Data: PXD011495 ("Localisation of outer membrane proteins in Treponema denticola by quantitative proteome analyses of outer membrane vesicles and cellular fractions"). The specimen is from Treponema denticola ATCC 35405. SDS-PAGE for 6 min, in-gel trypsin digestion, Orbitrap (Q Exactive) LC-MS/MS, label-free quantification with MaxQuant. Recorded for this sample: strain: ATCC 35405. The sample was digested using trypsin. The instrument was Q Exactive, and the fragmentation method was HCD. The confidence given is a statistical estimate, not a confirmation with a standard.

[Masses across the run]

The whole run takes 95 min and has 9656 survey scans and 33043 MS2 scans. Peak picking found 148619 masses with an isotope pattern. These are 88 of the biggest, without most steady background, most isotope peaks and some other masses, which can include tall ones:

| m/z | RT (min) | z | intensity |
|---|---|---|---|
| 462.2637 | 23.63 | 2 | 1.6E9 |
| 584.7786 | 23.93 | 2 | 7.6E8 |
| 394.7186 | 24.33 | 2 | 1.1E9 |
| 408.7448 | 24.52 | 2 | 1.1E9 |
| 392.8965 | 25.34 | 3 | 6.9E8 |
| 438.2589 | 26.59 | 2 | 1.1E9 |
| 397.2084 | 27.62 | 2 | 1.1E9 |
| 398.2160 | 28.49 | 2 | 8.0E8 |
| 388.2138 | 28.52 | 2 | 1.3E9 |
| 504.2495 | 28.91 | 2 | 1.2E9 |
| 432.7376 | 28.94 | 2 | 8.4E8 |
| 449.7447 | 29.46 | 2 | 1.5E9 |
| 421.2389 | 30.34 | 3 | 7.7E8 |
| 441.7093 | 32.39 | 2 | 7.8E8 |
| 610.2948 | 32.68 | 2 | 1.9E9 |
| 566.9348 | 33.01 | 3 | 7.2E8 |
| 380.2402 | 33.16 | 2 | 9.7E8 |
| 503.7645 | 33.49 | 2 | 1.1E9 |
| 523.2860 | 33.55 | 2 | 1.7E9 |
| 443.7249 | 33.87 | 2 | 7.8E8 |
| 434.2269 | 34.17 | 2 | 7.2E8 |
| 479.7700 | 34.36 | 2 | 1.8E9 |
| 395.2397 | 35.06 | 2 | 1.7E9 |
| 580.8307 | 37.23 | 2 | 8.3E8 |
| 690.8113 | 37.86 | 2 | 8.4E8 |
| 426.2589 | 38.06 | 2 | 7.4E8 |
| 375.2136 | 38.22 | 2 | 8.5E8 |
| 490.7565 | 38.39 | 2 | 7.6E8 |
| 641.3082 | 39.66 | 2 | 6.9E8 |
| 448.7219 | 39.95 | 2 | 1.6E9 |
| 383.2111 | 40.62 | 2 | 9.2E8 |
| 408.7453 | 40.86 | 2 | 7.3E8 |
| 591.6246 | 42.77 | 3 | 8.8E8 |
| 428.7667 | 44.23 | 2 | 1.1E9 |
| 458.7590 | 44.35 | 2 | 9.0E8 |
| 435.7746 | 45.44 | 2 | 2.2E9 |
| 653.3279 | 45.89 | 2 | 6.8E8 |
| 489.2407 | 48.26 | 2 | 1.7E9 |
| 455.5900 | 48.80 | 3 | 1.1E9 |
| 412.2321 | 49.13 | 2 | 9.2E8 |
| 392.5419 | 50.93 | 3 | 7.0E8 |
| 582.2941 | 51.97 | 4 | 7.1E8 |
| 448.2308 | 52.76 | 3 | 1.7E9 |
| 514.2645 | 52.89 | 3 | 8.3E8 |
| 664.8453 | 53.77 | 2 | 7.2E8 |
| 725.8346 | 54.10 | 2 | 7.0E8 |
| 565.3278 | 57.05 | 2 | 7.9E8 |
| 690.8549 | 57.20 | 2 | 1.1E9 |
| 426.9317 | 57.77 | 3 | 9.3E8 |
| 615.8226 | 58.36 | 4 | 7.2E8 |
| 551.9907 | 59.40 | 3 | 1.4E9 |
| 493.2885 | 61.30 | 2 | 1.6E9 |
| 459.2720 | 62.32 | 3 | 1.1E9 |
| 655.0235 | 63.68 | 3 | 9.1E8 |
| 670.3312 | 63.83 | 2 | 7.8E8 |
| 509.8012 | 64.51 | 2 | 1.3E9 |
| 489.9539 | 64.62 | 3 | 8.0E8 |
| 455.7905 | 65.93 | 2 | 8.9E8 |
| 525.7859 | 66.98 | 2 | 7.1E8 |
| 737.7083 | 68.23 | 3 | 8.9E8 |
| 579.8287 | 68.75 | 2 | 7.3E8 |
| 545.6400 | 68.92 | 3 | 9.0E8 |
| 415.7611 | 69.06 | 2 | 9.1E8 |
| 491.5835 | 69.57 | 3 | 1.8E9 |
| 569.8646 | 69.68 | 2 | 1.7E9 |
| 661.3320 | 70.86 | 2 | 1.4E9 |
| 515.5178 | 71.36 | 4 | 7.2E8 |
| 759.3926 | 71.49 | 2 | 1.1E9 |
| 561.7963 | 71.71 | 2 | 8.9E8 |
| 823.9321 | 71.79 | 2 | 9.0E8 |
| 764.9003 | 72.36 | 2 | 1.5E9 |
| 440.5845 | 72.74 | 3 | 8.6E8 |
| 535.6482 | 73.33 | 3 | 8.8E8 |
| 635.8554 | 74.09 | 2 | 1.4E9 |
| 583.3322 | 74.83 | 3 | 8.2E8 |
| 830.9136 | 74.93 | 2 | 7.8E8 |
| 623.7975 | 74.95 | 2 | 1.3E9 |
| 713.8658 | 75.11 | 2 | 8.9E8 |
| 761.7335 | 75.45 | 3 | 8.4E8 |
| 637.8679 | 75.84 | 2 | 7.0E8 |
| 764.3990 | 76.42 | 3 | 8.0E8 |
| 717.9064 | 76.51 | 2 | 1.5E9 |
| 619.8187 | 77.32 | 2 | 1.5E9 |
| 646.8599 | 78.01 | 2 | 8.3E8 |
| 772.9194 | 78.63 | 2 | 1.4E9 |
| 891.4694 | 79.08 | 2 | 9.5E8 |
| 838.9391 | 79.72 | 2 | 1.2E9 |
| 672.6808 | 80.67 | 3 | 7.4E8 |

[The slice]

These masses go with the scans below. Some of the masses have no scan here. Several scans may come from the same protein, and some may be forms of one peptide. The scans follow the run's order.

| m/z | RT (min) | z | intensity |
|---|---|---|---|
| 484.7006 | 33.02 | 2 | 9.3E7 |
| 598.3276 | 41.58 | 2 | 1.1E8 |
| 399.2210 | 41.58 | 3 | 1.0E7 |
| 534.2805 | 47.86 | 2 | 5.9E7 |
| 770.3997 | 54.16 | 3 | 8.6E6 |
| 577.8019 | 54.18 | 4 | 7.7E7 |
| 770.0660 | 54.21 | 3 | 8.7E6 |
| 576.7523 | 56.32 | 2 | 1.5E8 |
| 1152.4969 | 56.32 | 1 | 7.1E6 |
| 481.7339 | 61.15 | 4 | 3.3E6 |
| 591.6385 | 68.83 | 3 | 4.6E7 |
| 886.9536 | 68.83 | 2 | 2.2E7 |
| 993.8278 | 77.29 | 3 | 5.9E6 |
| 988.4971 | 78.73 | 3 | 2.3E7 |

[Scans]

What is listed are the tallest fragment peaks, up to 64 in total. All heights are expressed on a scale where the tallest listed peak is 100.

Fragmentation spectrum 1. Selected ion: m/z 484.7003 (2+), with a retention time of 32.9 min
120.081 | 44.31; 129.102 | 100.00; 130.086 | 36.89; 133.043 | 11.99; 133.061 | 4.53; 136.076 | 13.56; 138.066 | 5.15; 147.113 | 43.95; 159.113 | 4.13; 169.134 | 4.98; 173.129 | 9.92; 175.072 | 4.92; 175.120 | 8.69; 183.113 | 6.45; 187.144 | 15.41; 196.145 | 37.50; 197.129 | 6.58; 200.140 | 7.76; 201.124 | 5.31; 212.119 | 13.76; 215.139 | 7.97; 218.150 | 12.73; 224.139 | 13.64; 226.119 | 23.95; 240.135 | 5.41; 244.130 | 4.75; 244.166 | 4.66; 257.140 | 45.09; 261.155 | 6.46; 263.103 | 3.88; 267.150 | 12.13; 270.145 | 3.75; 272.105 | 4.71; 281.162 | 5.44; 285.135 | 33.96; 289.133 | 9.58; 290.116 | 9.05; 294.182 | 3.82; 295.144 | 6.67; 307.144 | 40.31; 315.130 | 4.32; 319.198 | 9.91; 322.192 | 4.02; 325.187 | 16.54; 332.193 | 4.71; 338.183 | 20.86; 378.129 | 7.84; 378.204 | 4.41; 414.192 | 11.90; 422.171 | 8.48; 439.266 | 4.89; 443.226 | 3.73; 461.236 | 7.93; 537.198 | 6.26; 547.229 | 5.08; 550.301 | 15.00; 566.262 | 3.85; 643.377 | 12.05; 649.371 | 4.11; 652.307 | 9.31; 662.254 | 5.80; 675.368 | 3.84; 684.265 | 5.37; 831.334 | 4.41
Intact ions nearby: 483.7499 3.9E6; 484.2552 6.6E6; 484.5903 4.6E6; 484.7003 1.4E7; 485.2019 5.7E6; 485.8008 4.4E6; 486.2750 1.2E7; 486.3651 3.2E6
Possible identities:
- HFFDDC[+57.0215]K [99%]
From: Pyruvate, phosphate dikinase (TDE_0844, Q73PF5)
Labelled peaks:
Imm-F	120.081
y1-H2O	129.102
y1-NH3	130.086
Imm-C(cam)	133.043
y1	147.113
a2	257.140
b2	285.135
y2-H2O	289.133
y2-NH3	290.116
y2	307.144
internal-FDD	378.129
b3-H2O	414.192
y3	422.171
y4	537.198
b4	547.229
b5	662.254
y5	684.265
y6	831.334

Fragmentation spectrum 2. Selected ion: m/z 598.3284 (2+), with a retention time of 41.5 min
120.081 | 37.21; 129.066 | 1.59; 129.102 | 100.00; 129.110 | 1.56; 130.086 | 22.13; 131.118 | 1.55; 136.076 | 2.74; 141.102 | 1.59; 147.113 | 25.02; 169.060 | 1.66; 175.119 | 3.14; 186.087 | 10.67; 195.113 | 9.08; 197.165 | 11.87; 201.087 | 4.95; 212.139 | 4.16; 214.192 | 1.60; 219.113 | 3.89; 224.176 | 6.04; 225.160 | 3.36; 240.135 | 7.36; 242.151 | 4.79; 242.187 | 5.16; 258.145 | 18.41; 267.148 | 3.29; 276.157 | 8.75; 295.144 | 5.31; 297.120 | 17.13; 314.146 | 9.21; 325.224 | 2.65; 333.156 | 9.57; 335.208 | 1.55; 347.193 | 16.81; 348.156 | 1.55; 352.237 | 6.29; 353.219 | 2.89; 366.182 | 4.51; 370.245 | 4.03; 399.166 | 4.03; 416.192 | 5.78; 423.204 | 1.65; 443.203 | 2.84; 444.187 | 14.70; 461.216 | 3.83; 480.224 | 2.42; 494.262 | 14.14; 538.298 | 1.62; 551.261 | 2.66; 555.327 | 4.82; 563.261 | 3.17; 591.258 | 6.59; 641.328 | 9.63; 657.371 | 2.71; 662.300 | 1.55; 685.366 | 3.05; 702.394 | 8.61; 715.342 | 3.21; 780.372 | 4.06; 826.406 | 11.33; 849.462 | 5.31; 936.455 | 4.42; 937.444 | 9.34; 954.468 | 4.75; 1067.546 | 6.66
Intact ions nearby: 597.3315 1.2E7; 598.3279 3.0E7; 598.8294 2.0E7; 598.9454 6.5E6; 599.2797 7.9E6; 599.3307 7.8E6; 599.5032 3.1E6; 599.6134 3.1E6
Possible identities:
- KLQGQFFAEK [99%]
From: Pyruvate, phosphate dikinase (TDE_0844, Q73PF5)
Labelled peaks:
Imm-F	120.081
y1-H2O	129.102
y1-NH3	130.086
y1	147.113
internal-QG	186.087
internal-AE	201.087
a2	214.192
internal-FA	219.113
b2-H2O	224.176
b2-NH3	225.160
internal-LQ	242.151
b2	242.187
y2-H2O	258.145
internal-FF-CO	267.148
y2	276.157
internal-FF	295.144
internal-QGQ	314.146
internal-GQF	333.156
y3	347.193
internal-FAE	348.156
b3-H2O	352.237
b3-NH3	353.219
internal-FFA	366.182
b3	370.245
internal-QFF	423.204
internal-QGQF	461.216
internal-GQFF	480.224
y4	494.262
b5-NH3	538.298
b5	555.327
y5	641.328
b6-NH3	685.366
b6	702.394
y7	826.406
b7	849.462
y8-H2O	936.455
y8-NH3	937.444
y8	954.468
y9	1067.546

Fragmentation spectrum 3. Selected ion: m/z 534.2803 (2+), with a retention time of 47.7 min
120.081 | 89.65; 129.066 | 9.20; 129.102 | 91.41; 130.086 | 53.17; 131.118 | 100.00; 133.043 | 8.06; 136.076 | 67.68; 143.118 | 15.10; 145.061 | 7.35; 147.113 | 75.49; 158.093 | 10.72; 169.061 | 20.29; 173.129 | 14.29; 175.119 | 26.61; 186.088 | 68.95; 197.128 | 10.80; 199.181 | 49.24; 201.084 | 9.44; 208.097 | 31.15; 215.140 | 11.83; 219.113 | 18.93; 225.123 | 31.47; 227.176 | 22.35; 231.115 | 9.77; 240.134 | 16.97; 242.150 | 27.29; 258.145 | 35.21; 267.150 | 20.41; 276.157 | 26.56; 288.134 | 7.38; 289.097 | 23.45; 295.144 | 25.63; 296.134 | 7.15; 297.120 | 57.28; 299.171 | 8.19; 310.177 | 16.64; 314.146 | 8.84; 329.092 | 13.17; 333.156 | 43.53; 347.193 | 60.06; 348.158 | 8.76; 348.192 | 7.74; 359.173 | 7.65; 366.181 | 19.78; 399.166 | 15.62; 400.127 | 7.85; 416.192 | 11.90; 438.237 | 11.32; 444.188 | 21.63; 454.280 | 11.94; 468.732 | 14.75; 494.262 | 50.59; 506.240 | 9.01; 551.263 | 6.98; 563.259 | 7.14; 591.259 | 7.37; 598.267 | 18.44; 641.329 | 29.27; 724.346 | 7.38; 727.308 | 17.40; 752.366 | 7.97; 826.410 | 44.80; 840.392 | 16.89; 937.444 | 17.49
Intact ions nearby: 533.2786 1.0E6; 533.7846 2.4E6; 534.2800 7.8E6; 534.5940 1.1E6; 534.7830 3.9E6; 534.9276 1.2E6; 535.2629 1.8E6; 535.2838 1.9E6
Against scan 2, the neutral mass is about 128.10 Da lighter. Shared peaks include scan 2's y1, y2, y3, y4, y5 and y7. Shifted by that mass: scan 2's b3 to 242.150 (b2 here).
Possible identities:
- LQGQFFAEK [99%]
From: Pyruvate, phosphate dikinase (TDE_0844, Q73PF5)
Labelled peaks:
Imm-F	120.081
y1-H2O	129.102
y1-NH3	130.086
y1	147.113
b2-NH3	225.123
b2	242.150
y2-H2O	258.145
y2	276.157
b3	299.171
internal-QGQ	314.146
internal-GQF	333.156
y3	347.193
internal-FAE	348.158
internal-FFA	366.181
y8-H2O^2	468.732
y4	494.262
y5	641.329
y6-NH3	752.366
y7	826.410
y8-NH3	937.444

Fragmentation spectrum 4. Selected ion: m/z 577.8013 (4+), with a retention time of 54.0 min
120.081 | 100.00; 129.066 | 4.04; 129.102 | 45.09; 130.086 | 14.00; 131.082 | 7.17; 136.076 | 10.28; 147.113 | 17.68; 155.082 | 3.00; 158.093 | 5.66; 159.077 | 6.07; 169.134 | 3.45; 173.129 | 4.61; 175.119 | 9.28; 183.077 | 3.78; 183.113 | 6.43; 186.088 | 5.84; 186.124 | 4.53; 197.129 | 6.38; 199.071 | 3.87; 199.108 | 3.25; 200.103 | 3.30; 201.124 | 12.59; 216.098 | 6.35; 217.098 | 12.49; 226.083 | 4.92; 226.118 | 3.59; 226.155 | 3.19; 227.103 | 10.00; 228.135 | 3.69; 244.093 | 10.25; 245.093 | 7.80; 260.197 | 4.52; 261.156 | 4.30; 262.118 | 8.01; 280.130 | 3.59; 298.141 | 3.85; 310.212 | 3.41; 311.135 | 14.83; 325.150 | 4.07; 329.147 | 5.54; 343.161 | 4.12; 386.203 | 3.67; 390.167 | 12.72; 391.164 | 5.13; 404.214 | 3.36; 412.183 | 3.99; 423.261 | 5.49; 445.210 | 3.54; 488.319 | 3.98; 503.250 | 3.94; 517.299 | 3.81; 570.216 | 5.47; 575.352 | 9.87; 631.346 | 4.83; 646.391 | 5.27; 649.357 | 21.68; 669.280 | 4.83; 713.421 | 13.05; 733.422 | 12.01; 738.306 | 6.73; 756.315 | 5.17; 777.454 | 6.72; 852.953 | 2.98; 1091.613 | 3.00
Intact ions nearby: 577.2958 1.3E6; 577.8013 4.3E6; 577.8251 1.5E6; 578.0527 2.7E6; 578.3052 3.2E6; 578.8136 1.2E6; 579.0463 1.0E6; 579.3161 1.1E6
Possible identities:
- FNEVNAEGKDINSIKPEYLK [90%]
From: Pyruvate, phosphate dikinase (TDE_0844, Q73PF5)
Labelled peaks:
Imm-F	120.081
y1-H2O	129.102
y1-NH3	130.086
Imm-Y	136.076
y1	147.113
b2-NH3	245.093
y2	260.197
b2	262.118
internal-NEV-H2O	325.150
internal-NEV	343.161
internal-AEGK	386.203
internal-PEY	390.167
b3	391.164
y3	423.261
internal-PEYL	503.250
y5-H2O	631.346
y5	649.357
y6	777.454
y9	1091.613

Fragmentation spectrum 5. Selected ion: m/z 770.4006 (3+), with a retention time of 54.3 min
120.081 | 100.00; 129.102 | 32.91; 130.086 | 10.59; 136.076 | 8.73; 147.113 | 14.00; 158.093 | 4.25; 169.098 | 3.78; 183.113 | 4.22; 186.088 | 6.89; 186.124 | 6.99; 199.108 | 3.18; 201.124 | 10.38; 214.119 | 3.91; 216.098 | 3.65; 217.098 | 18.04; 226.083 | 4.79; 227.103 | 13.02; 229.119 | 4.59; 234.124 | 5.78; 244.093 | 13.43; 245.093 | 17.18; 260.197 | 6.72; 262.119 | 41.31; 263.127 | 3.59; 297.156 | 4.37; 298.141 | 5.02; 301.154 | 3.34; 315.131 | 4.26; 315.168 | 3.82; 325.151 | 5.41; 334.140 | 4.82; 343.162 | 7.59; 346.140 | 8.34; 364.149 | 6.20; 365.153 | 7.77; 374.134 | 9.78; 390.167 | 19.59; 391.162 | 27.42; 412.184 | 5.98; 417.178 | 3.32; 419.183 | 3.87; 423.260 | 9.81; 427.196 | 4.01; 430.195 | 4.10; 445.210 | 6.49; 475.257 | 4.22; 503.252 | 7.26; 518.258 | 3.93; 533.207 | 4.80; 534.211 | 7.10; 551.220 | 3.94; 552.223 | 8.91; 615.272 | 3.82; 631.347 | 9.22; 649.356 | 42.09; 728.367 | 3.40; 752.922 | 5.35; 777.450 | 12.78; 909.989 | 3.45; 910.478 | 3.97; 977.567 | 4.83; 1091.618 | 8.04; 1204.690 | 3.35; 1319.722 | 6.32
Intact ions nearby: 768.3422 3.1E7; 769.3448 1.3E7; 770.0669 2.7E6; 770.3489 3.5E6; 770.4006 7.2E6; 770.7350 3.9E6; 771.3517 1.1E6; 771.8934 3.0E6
Possible identities:
- FNEVNAEGKDINSIKPEYLK selected as M+1 [98%]
From: Pyruvate, phosphate dikinase (TDE_0844, Q73PF5)
Labelled peaks:
Imm-F	120.081
y1-H2O	129.102
y1-NH3	130.086
Imm-Y	136.076
y1	147.113
internal-NA-CO	158.093
internal-SI-H2O	183.113
internal-NA	186.088
internal-GK	186.124
internal-PE-CO	199.108
internal-SI	201.124
internal-VN	214.119
internal-NE-CO	216.098
internal-NE-H2O	226.083
internal-PE	227.103
internal-EV	229.119
a2	234.124
internal-NE	244.093
b2-NH3	245.093
y2	260.197
b2	262.119
internal-EGK-H2O	297.156
internal-GKD	301.154
internal-NAE	315.131
internal-EGK	315.168
internal-NEV-H2O	325.151
internal-NEV	343.162
b3-NH3	374.134
internal-PEY	390.167
b3	391.162
y3	423.260
internal-EGKD	430.195
internal-PEYL	503.252
internal-KPEY	518.258
y5-H2O	631.347
y5	649.356
y13^2	752.922
y6	777.450
y16^2	909.989
y8	977.567
y9	1091.618
y10	1204.690
y11	1319.722

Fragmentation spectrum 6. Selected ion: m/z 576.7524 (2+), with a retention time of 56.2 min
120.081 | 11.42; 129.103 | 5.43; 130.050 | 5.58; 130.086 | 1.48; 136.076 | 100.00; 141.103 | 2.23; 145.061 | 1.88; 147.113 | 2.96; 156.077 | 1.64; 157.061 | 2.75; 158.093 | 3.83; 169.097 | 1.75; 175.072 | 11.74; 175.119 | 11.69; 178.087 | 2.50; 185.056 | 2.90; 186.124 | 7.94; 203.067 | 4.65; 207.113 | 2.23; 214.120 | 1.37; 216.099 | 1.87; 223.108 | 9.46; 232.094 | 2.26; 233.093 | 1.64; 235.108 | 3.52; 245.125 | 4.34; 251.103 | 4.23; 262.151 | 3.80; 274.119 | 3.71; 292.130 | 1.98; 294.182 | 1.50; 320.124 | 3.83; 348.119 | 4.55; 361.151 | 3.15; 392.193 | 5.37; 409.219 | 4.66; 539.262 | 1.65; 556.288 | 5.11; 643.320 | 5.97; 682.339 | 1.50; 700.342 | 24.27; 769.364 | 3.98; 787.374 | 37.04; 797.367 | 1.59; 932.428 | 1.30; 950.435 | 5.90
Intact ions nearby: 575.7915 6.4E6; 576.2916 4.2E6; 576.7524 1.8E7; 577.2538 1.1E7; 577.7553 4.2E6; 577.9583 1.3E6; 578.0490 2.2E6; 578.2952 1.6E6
Possible identities:
- DSYSGSFFSR [99%]
From: Pyruvate, phosphate dikinase (TDE_0844, Q73PF5)
Labelled peaks:
Imm-F	120.081
Imm-Y	136.076
internal-SG	145.061
y1-NH3	158.093
a2	175.072
y1	175.119
b2-H2O	185.056
b2	203.067
internal-SF-CO	207.113
internal-SY-CO	223.108
internal-SGS	232.094
internal-SY-H2O	233.093
internal-SF	235.108
y2-NH3	245.125
internal-SY	251.103
y2	262.151
internal-GSF-H2O	274.119
internal-GSF	292.130
b3-H2O	348.119
y3-NH3	392.193
y3	409.219
y4-NH3	539.262
y4	556.288
y5	643.320
y6	700.342
y7-H2O	769.364
y7	787.374
y8-H2O	932.428
y8	950.435

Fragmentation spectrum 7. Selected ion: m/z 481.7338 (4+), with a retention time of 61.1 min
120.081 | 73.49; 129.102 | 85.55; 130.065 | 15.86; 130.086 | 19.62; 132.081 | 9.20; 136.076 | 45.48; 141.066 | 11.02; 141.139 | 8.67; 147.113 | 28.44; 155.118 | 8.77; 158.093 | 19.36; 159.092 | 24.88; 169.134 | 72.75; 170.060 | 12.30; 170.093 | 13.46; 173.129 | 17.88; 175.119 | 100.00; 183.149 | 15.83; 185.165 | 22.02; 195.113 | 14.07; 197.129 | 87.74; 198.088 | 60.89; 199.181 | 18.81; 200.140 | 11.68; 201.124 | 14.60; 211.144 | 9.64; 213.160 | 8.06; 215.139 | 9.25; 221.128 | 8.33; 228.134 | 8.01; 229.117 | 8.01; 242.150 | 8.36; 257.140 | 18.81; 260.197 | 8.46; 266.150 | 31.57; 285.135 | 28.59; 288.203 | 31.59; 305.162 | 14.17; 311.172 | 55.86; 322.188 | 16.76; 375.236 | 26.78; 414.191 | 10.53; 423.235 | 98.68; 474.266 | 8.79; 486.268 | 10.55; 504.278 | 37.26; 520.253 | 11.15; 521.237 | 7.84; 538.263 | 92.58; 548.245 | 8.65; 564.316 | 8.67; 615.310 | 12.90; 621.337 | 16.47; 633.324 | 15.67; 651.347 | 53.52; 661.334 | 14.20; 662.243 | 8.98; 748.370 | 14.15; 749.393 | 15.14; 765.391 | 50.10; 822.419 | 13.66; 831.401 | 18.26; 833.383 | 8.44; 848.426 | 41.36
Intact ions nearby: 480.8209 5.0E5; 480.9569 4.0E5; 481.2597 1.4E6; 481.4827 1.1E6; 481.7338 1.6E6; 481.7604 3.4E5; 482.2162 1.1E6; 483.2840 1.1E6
Possible identities:
- HFFDDC[+57.0215]KVQLEESIR selected as M+1 [90%]
From: Pyruvate, phosphate dikinase (TDE_0844, Q73PF5)
Labelled peaks:
Imm-F	120.081
y1-NH3	158.093
y1	175.119
a2	257.140
b2	285.135
y2	288.203
y3	375.236
b3-H2O	414.191
y4-H2O	486.268
y4	504.278
y5-H2O	615.310
y5	633.324

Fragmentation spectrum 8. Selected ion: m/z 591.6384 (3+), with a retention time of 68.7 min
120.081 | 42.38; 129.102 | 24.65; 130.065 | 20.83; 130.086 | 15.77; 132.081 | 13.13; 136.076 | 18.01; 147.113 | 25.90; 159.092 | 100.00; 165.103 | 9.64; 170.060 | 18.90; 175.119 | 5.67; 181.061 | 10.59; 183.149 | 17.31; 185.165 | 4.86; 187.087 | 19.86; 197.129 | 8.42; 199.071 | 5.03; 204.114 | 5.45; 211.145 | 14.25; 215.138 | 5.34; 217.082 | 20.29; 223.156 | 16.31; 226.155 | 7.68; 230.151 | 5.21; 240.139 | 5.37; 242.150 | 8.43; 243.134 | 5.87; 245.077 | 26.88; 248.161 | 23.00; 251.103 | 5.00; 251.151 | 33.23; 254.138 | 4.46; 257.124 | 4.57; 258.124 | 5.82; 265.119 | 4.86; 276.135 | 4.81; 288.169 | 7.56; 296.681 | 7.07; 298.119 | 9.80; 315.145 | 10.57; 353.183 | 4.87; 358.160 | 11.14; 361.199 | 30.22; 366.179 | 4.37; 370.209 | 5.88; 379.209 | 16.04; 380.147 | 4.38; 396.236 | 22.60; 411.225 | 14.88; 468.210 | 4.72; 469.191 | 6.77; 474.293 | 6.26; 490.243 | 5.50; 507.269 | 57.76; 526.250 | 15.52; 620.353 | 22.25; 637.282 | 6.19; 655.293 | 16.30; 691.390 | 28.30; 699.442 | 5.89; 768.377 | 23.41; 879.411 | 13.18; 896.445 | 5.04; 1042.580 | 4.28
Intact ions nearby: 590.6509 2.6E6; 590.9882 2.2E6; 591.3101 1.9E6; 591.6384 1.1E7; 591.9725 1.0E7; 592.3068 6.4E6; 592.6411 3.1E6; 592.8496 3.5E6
Possible identities:
- HLQQIAWQLEDYTK [99%]
From: Pyruvate, phosphate dikinase (TDE_0844, Q73PF5)
Labelled peaks:
y1-H2O	129.102
y1-NH3	130.086
Imm-Y	136.076
y1	147.113
Imm-W	159.092
internal-LE-CO	215.138
internal-ED-CO	217.082
a2	223.156
y2-H2O	230.151
internal-LQ	242.150
internal-LE	243.134
internal-ED	245.077
y2	248.161
b2	251.151
b4^2	254.138
internal-QQ	257.124
internal-AW	258.124
internal-YT	265.119
internal-WQ	315.145
internal-LED	358.160
b3-H2O	361.199
internal-LQQ	370.209
b3	379.209
internal-DYT	380.147
y3	411.225
b4-NH3	490.243
b4	507.269
y4	526.250
b5	620.353
y5-H2O	637.282
y5	655.293
b6	691.390
y6	768.377
y7-NH3	879.411
y7	896.445

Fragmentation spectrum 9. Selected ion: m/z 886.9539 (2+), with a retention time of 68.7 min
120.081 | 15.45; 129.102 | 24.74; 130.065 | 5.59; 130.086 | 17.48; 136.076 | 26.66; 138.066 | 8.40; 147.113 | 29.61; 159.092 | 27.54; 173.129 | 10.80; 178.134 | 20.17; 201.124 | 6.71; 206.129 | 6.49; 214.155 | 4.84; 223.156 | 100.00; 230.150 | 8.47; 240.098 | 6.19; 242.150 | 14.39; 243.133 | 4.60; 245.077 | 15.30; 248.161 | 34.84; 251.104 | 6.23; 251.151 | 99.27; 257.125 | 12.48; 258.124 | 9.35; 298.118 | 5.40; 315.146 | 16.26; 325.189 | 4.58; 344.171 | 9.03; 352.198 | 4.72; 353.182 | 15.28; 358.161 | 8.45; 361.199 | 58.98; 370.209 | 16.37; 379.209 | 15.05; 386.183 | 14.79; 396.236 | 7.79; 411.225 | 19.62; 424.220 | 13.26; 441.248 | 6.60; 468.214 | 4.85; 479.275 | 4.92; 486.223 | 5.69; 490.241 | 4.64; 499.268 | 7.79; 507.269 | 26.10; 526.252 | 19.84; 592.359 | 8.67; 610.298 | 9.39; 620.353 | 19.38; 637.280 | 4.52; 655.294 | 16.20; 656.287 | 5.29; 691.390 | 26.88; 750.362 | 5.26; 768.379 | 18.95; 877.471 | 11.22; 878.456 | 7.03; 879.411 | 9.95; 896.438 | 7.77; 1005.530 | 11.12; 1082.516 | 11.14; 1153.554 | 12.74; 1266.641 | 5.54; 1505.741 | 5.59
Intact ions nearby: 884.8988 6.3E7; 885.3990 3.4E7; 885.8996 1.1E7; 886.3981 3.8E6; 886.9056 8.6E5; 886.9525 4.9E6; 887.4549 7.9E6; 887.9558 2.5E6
The same neutral mass as scan 8, at another charge and at about the same time. Shared peaks include scan 8's b6, y1, y2, y3, y4, y5, y6 and y7.
Possible identities:
- HLQQIAWQLEDYTK [99%]
From: Pyruvate, phosphate dikinase (TDE_0844, Q73PF5)
Labelled peaks:
y1-H2O	129.102
y1-NH3	130.086
Imm-Y	136.076
y1	147.113
Imm-W	159.092
internal-LQ-CO	214.155
a2	223.156
y2-H2O	230.150
internal-LQ	242.150
internal-LE	243.133
internal-ED	245.077
y2	248.161
b2	251.151
internal-QQ	257.125
internal-AW	258.124
internal-WQ	315.146
internal-LED	358.161
b3-H2O	361.199
internal-LQQ	370.209
b3	379.209
internal-AWQ	386.183
y3	411.225
internal-QQIA	441.248
a4	479.275
internal-QLED	486.223
b4-NH3	490.241
internal-QIAW	499.268
b4	507.269
y4	526.252
a5	592.359
b5	620.353
y5-H2O	637.280
y5	655.294
b6	691.390
y6-H2O	750.362
y6	768.379
b7	877.471
y7-NH3	879.411
y7	896.438
b8	1005.530
y8	1082.516
y9	1153.554
y10	1266.641
y12-NH3	1505.741

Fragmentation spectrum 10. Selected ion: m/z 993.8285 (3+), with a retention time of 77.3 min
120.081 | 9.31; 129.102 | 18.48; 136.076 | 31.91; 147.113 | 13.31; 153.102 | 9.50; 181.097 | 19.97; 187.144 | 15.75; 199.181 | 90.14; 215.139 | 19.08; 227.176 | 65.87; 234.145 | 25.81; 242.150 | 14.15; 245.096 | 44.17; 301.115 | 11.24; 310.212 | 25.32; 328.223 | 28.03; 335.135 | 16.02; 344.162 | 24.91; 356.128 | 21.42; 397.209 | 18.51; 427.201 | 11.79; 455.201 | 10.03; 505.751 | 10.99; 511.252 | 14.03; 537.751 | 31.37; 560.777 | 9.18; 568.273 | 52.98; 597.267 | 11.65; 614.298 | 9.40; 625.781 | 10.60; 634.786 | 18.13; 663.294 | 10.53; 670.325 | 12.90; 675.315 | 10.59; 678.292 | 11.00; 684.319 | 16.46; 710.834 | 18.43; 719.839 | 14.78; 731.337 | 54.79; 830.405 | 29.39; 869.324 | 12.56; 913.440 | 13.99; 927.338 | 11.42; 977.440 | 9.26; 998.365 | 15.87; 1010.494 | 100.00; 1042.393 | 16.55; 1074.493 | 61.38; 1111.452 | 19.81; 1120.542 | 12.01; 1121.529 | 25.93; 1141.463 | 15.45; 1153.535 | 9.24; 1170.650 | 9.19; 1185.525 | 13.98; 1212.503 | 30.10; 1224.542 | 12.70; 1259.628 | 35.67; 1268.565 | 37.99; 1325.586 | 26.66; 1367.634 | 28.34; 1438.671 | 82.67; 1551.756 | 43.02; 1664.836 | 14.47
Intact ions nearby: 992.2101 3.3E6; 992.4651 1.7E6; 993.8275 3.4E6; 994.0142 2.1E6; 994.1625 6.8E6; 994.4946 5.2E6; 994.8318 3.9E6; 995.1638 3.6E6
Possible identities:
- LLTLEEDSDHDVALLIQPM[+15.9949]VYGNYSK [99%]
From: Pyruvate, phosphate dikinase (TDE_0844, Q73PF5)
Labelled peaks:
y1-H2O	129.102
Imm-Y	136.076
y1	147.113
internal-LT-CO	187.144
a2	199.181
internal-LT	215.139
b2	227.176
y2	234.145
internal-IQ	242.150
internal-PM[+15.9949]	245.096
b3-H2O	310.212
b3	328.223
internal-YGN	335.135
internal-PM[+15.9949]V	344.162
y3	397.209
y9-CH4SO^2	505.751
y4	511.252
y9^2	537.751
y5	568.273
b11-H2O^2	625.781
b11^2	634.786
b12-H2O^2	675.315
internal-PM[+15.9949]VYGN	678.292
b12^2	684.319
b13-H2O^2	710.834
b13^2	719.839
y6	731.337
y7	830.405
y8-CH4SO	913.440
y8	977.440
y9-CH4SO	1010.494
y9	1074.493
b10	1153.535
y10-NH3	1185.525
b11	1268.565
b12	1367.634
b13	1438.671
b14	1551.756
b15	1664.836

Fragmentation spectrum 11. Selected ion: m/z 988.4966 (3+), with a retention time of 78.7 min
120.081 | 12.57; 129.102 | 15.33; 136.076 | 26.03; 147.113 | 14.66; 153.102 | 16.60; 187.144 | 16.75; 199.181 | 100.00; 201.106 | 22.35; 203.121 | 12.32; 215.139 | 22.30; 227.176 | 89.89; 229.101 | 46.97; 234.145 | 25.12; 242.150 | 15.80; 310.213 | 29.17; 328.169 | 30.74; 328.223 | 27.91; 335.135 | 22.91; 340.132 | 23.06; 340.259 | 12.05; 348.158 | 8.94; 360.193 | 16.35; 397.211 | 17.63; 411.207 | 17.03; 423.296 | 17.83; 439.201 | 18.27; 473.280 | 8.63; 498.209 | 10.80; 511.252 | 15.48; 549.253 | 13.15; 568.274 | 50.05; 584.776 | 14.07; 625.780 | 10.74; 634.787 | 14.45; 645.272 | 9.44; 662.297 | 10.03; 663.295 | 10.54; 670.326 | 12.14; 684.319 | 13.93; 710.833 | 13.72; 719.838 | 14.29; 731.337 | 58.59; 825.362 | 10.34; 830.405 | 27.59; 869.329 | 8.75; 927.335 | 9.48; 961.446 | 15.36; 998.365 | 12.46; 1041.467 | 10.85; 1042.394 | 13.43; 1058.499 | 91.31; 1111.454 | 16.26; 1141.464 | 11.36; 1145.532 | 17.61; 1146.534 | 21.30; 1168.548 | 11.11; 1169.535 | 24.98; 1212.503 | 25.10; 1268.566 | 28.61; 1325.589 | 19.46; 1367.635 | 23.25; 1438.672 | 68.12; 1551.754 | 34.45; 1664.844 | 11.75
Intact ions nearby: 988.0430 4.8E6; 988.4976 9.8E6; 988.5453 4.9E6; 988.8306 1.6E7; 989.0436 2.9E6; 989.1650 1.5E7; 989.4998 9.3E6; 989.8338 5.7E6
Against scan 10, the neutral mass is about 16.00 Da lighter. Recurring here: scan 10's b15, y1, y2, y3, y4, y5, y6 and y7. Moved by the same mass: that scan's y8 to 961.446, y9 to 1058.499.
Possible identities:
- LLTLEEDSDHDVALLIQPMVYGNYSK [99%]
From: Pyruvate, phosphate dikinase (TDE_0844, Q73PF5)
Labelled peaks:
y1-H2O	129.102
Imm-Y	136.076
y1	147.113
internal-LT-CO	187.144
a2	199.181
internal-PM-CO	201.106
internal-LT	215.139
b2	227.176
internal-PM	229.101
y2	234.145
internal-IQ	242.150
b3-H2O	310.213
internal-PMV	328.169
b3	328.223
internal-YGN	335.135
internal-LLI	340.259
y3	397.211
b4-H2O	423.296
y4	511.252
y5	568.274
y10-H2O^2	584.776
b11-H2O^2	625.780
b11^2	634.787
internal-PMVYGN	662.297
b12^2	684.319
b13-H2O^2	710.833
b13^2	719.838
y6	731.337
y7	830.405
y8	961.446
y9-NH3	1041.467
y9	1058.499
y10-H2O	1168.548
y10-NH3	1169.535
b11	1268.566
b12	1367.635
b13	1438.672
b14	1551.754
b15	1664.844

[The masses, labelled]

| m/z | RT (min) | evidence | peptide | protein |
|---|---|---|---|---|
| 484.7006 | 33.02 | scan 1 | HFFDDC[+57.0215]K | Pyruvate, phosphate dikinase (Q73PF5) |
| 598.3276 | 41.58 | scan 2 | KLQGQFFAEK | Pyruvate, phosphate dikinase (Q73PF5) |
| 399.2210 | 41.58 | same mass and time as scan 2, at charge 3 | KLQGQFFAEK | Pyruvate, phosphate dikinase (Q73PF5) |
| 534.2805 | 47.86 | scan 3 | LQGQFFAEK | Pyruvate, phosphate dikinase (Q73PF5) |
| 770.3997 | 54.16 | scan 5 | FNEVNAEGKDINSIKPEYLK selected as M+1 | Pyruvate, phosphate dikinase (Q73PF5) |
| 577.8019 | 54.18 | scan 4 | FNEVNAEGKDINSIKPEYLK | Pyruvate, phosphate dikinase (Q73PF5) |
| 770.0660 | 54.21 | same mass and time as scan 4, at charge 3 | FNEVNAEGKDINSIKPEYLK | Pyruvate, phosphate dikinase (Q73PF5) |
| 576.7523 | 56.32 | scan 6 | DSYSGSFFSR | Pyruvate, phosphate dikinase (Q73PF5) |
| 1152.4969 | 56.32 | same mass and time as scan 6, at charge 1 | DSYSGSFFSR | Pyruvate, phosphate dikinase (Q73PF5) |
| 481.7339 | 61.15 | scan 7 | HFFDDC[+57.0215]KVQLEESIR selected as M+1 | Pyruvate, phosphate dikinase (Q73PF5) |
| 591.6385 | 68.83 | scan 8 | HLQQIAWQLEDYTK | Pyruvate, phosphate dikinase (Q73PF5) |
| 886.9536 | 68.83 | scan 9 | HLQQIAWQLEDYTK | Pyruvate, phosphate dikinase (Q73PF5) |
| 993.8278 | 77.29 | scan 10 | LLTLEEDSDHDVALLIQPM[+15.9949]VYGNYSK | Pyruvate, phosphate dikinase (Q73PF5) |
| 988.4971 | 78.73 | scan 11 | LLTLEEDSDHDVALLIQPMVYGNYSK | Pyruvate, phosphate dikinase (Q73PF5) |

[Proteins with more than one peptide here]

- Scans 1, 2, 3, 4, 5, 6, 7, 8, 9, 10 and 11: 8 peptides of Pyruvate, phosphate dikinase (TDE_0844, Q73PF5). These scans cover residues 192-206, 211-246 and 254-297 of its 935 residues.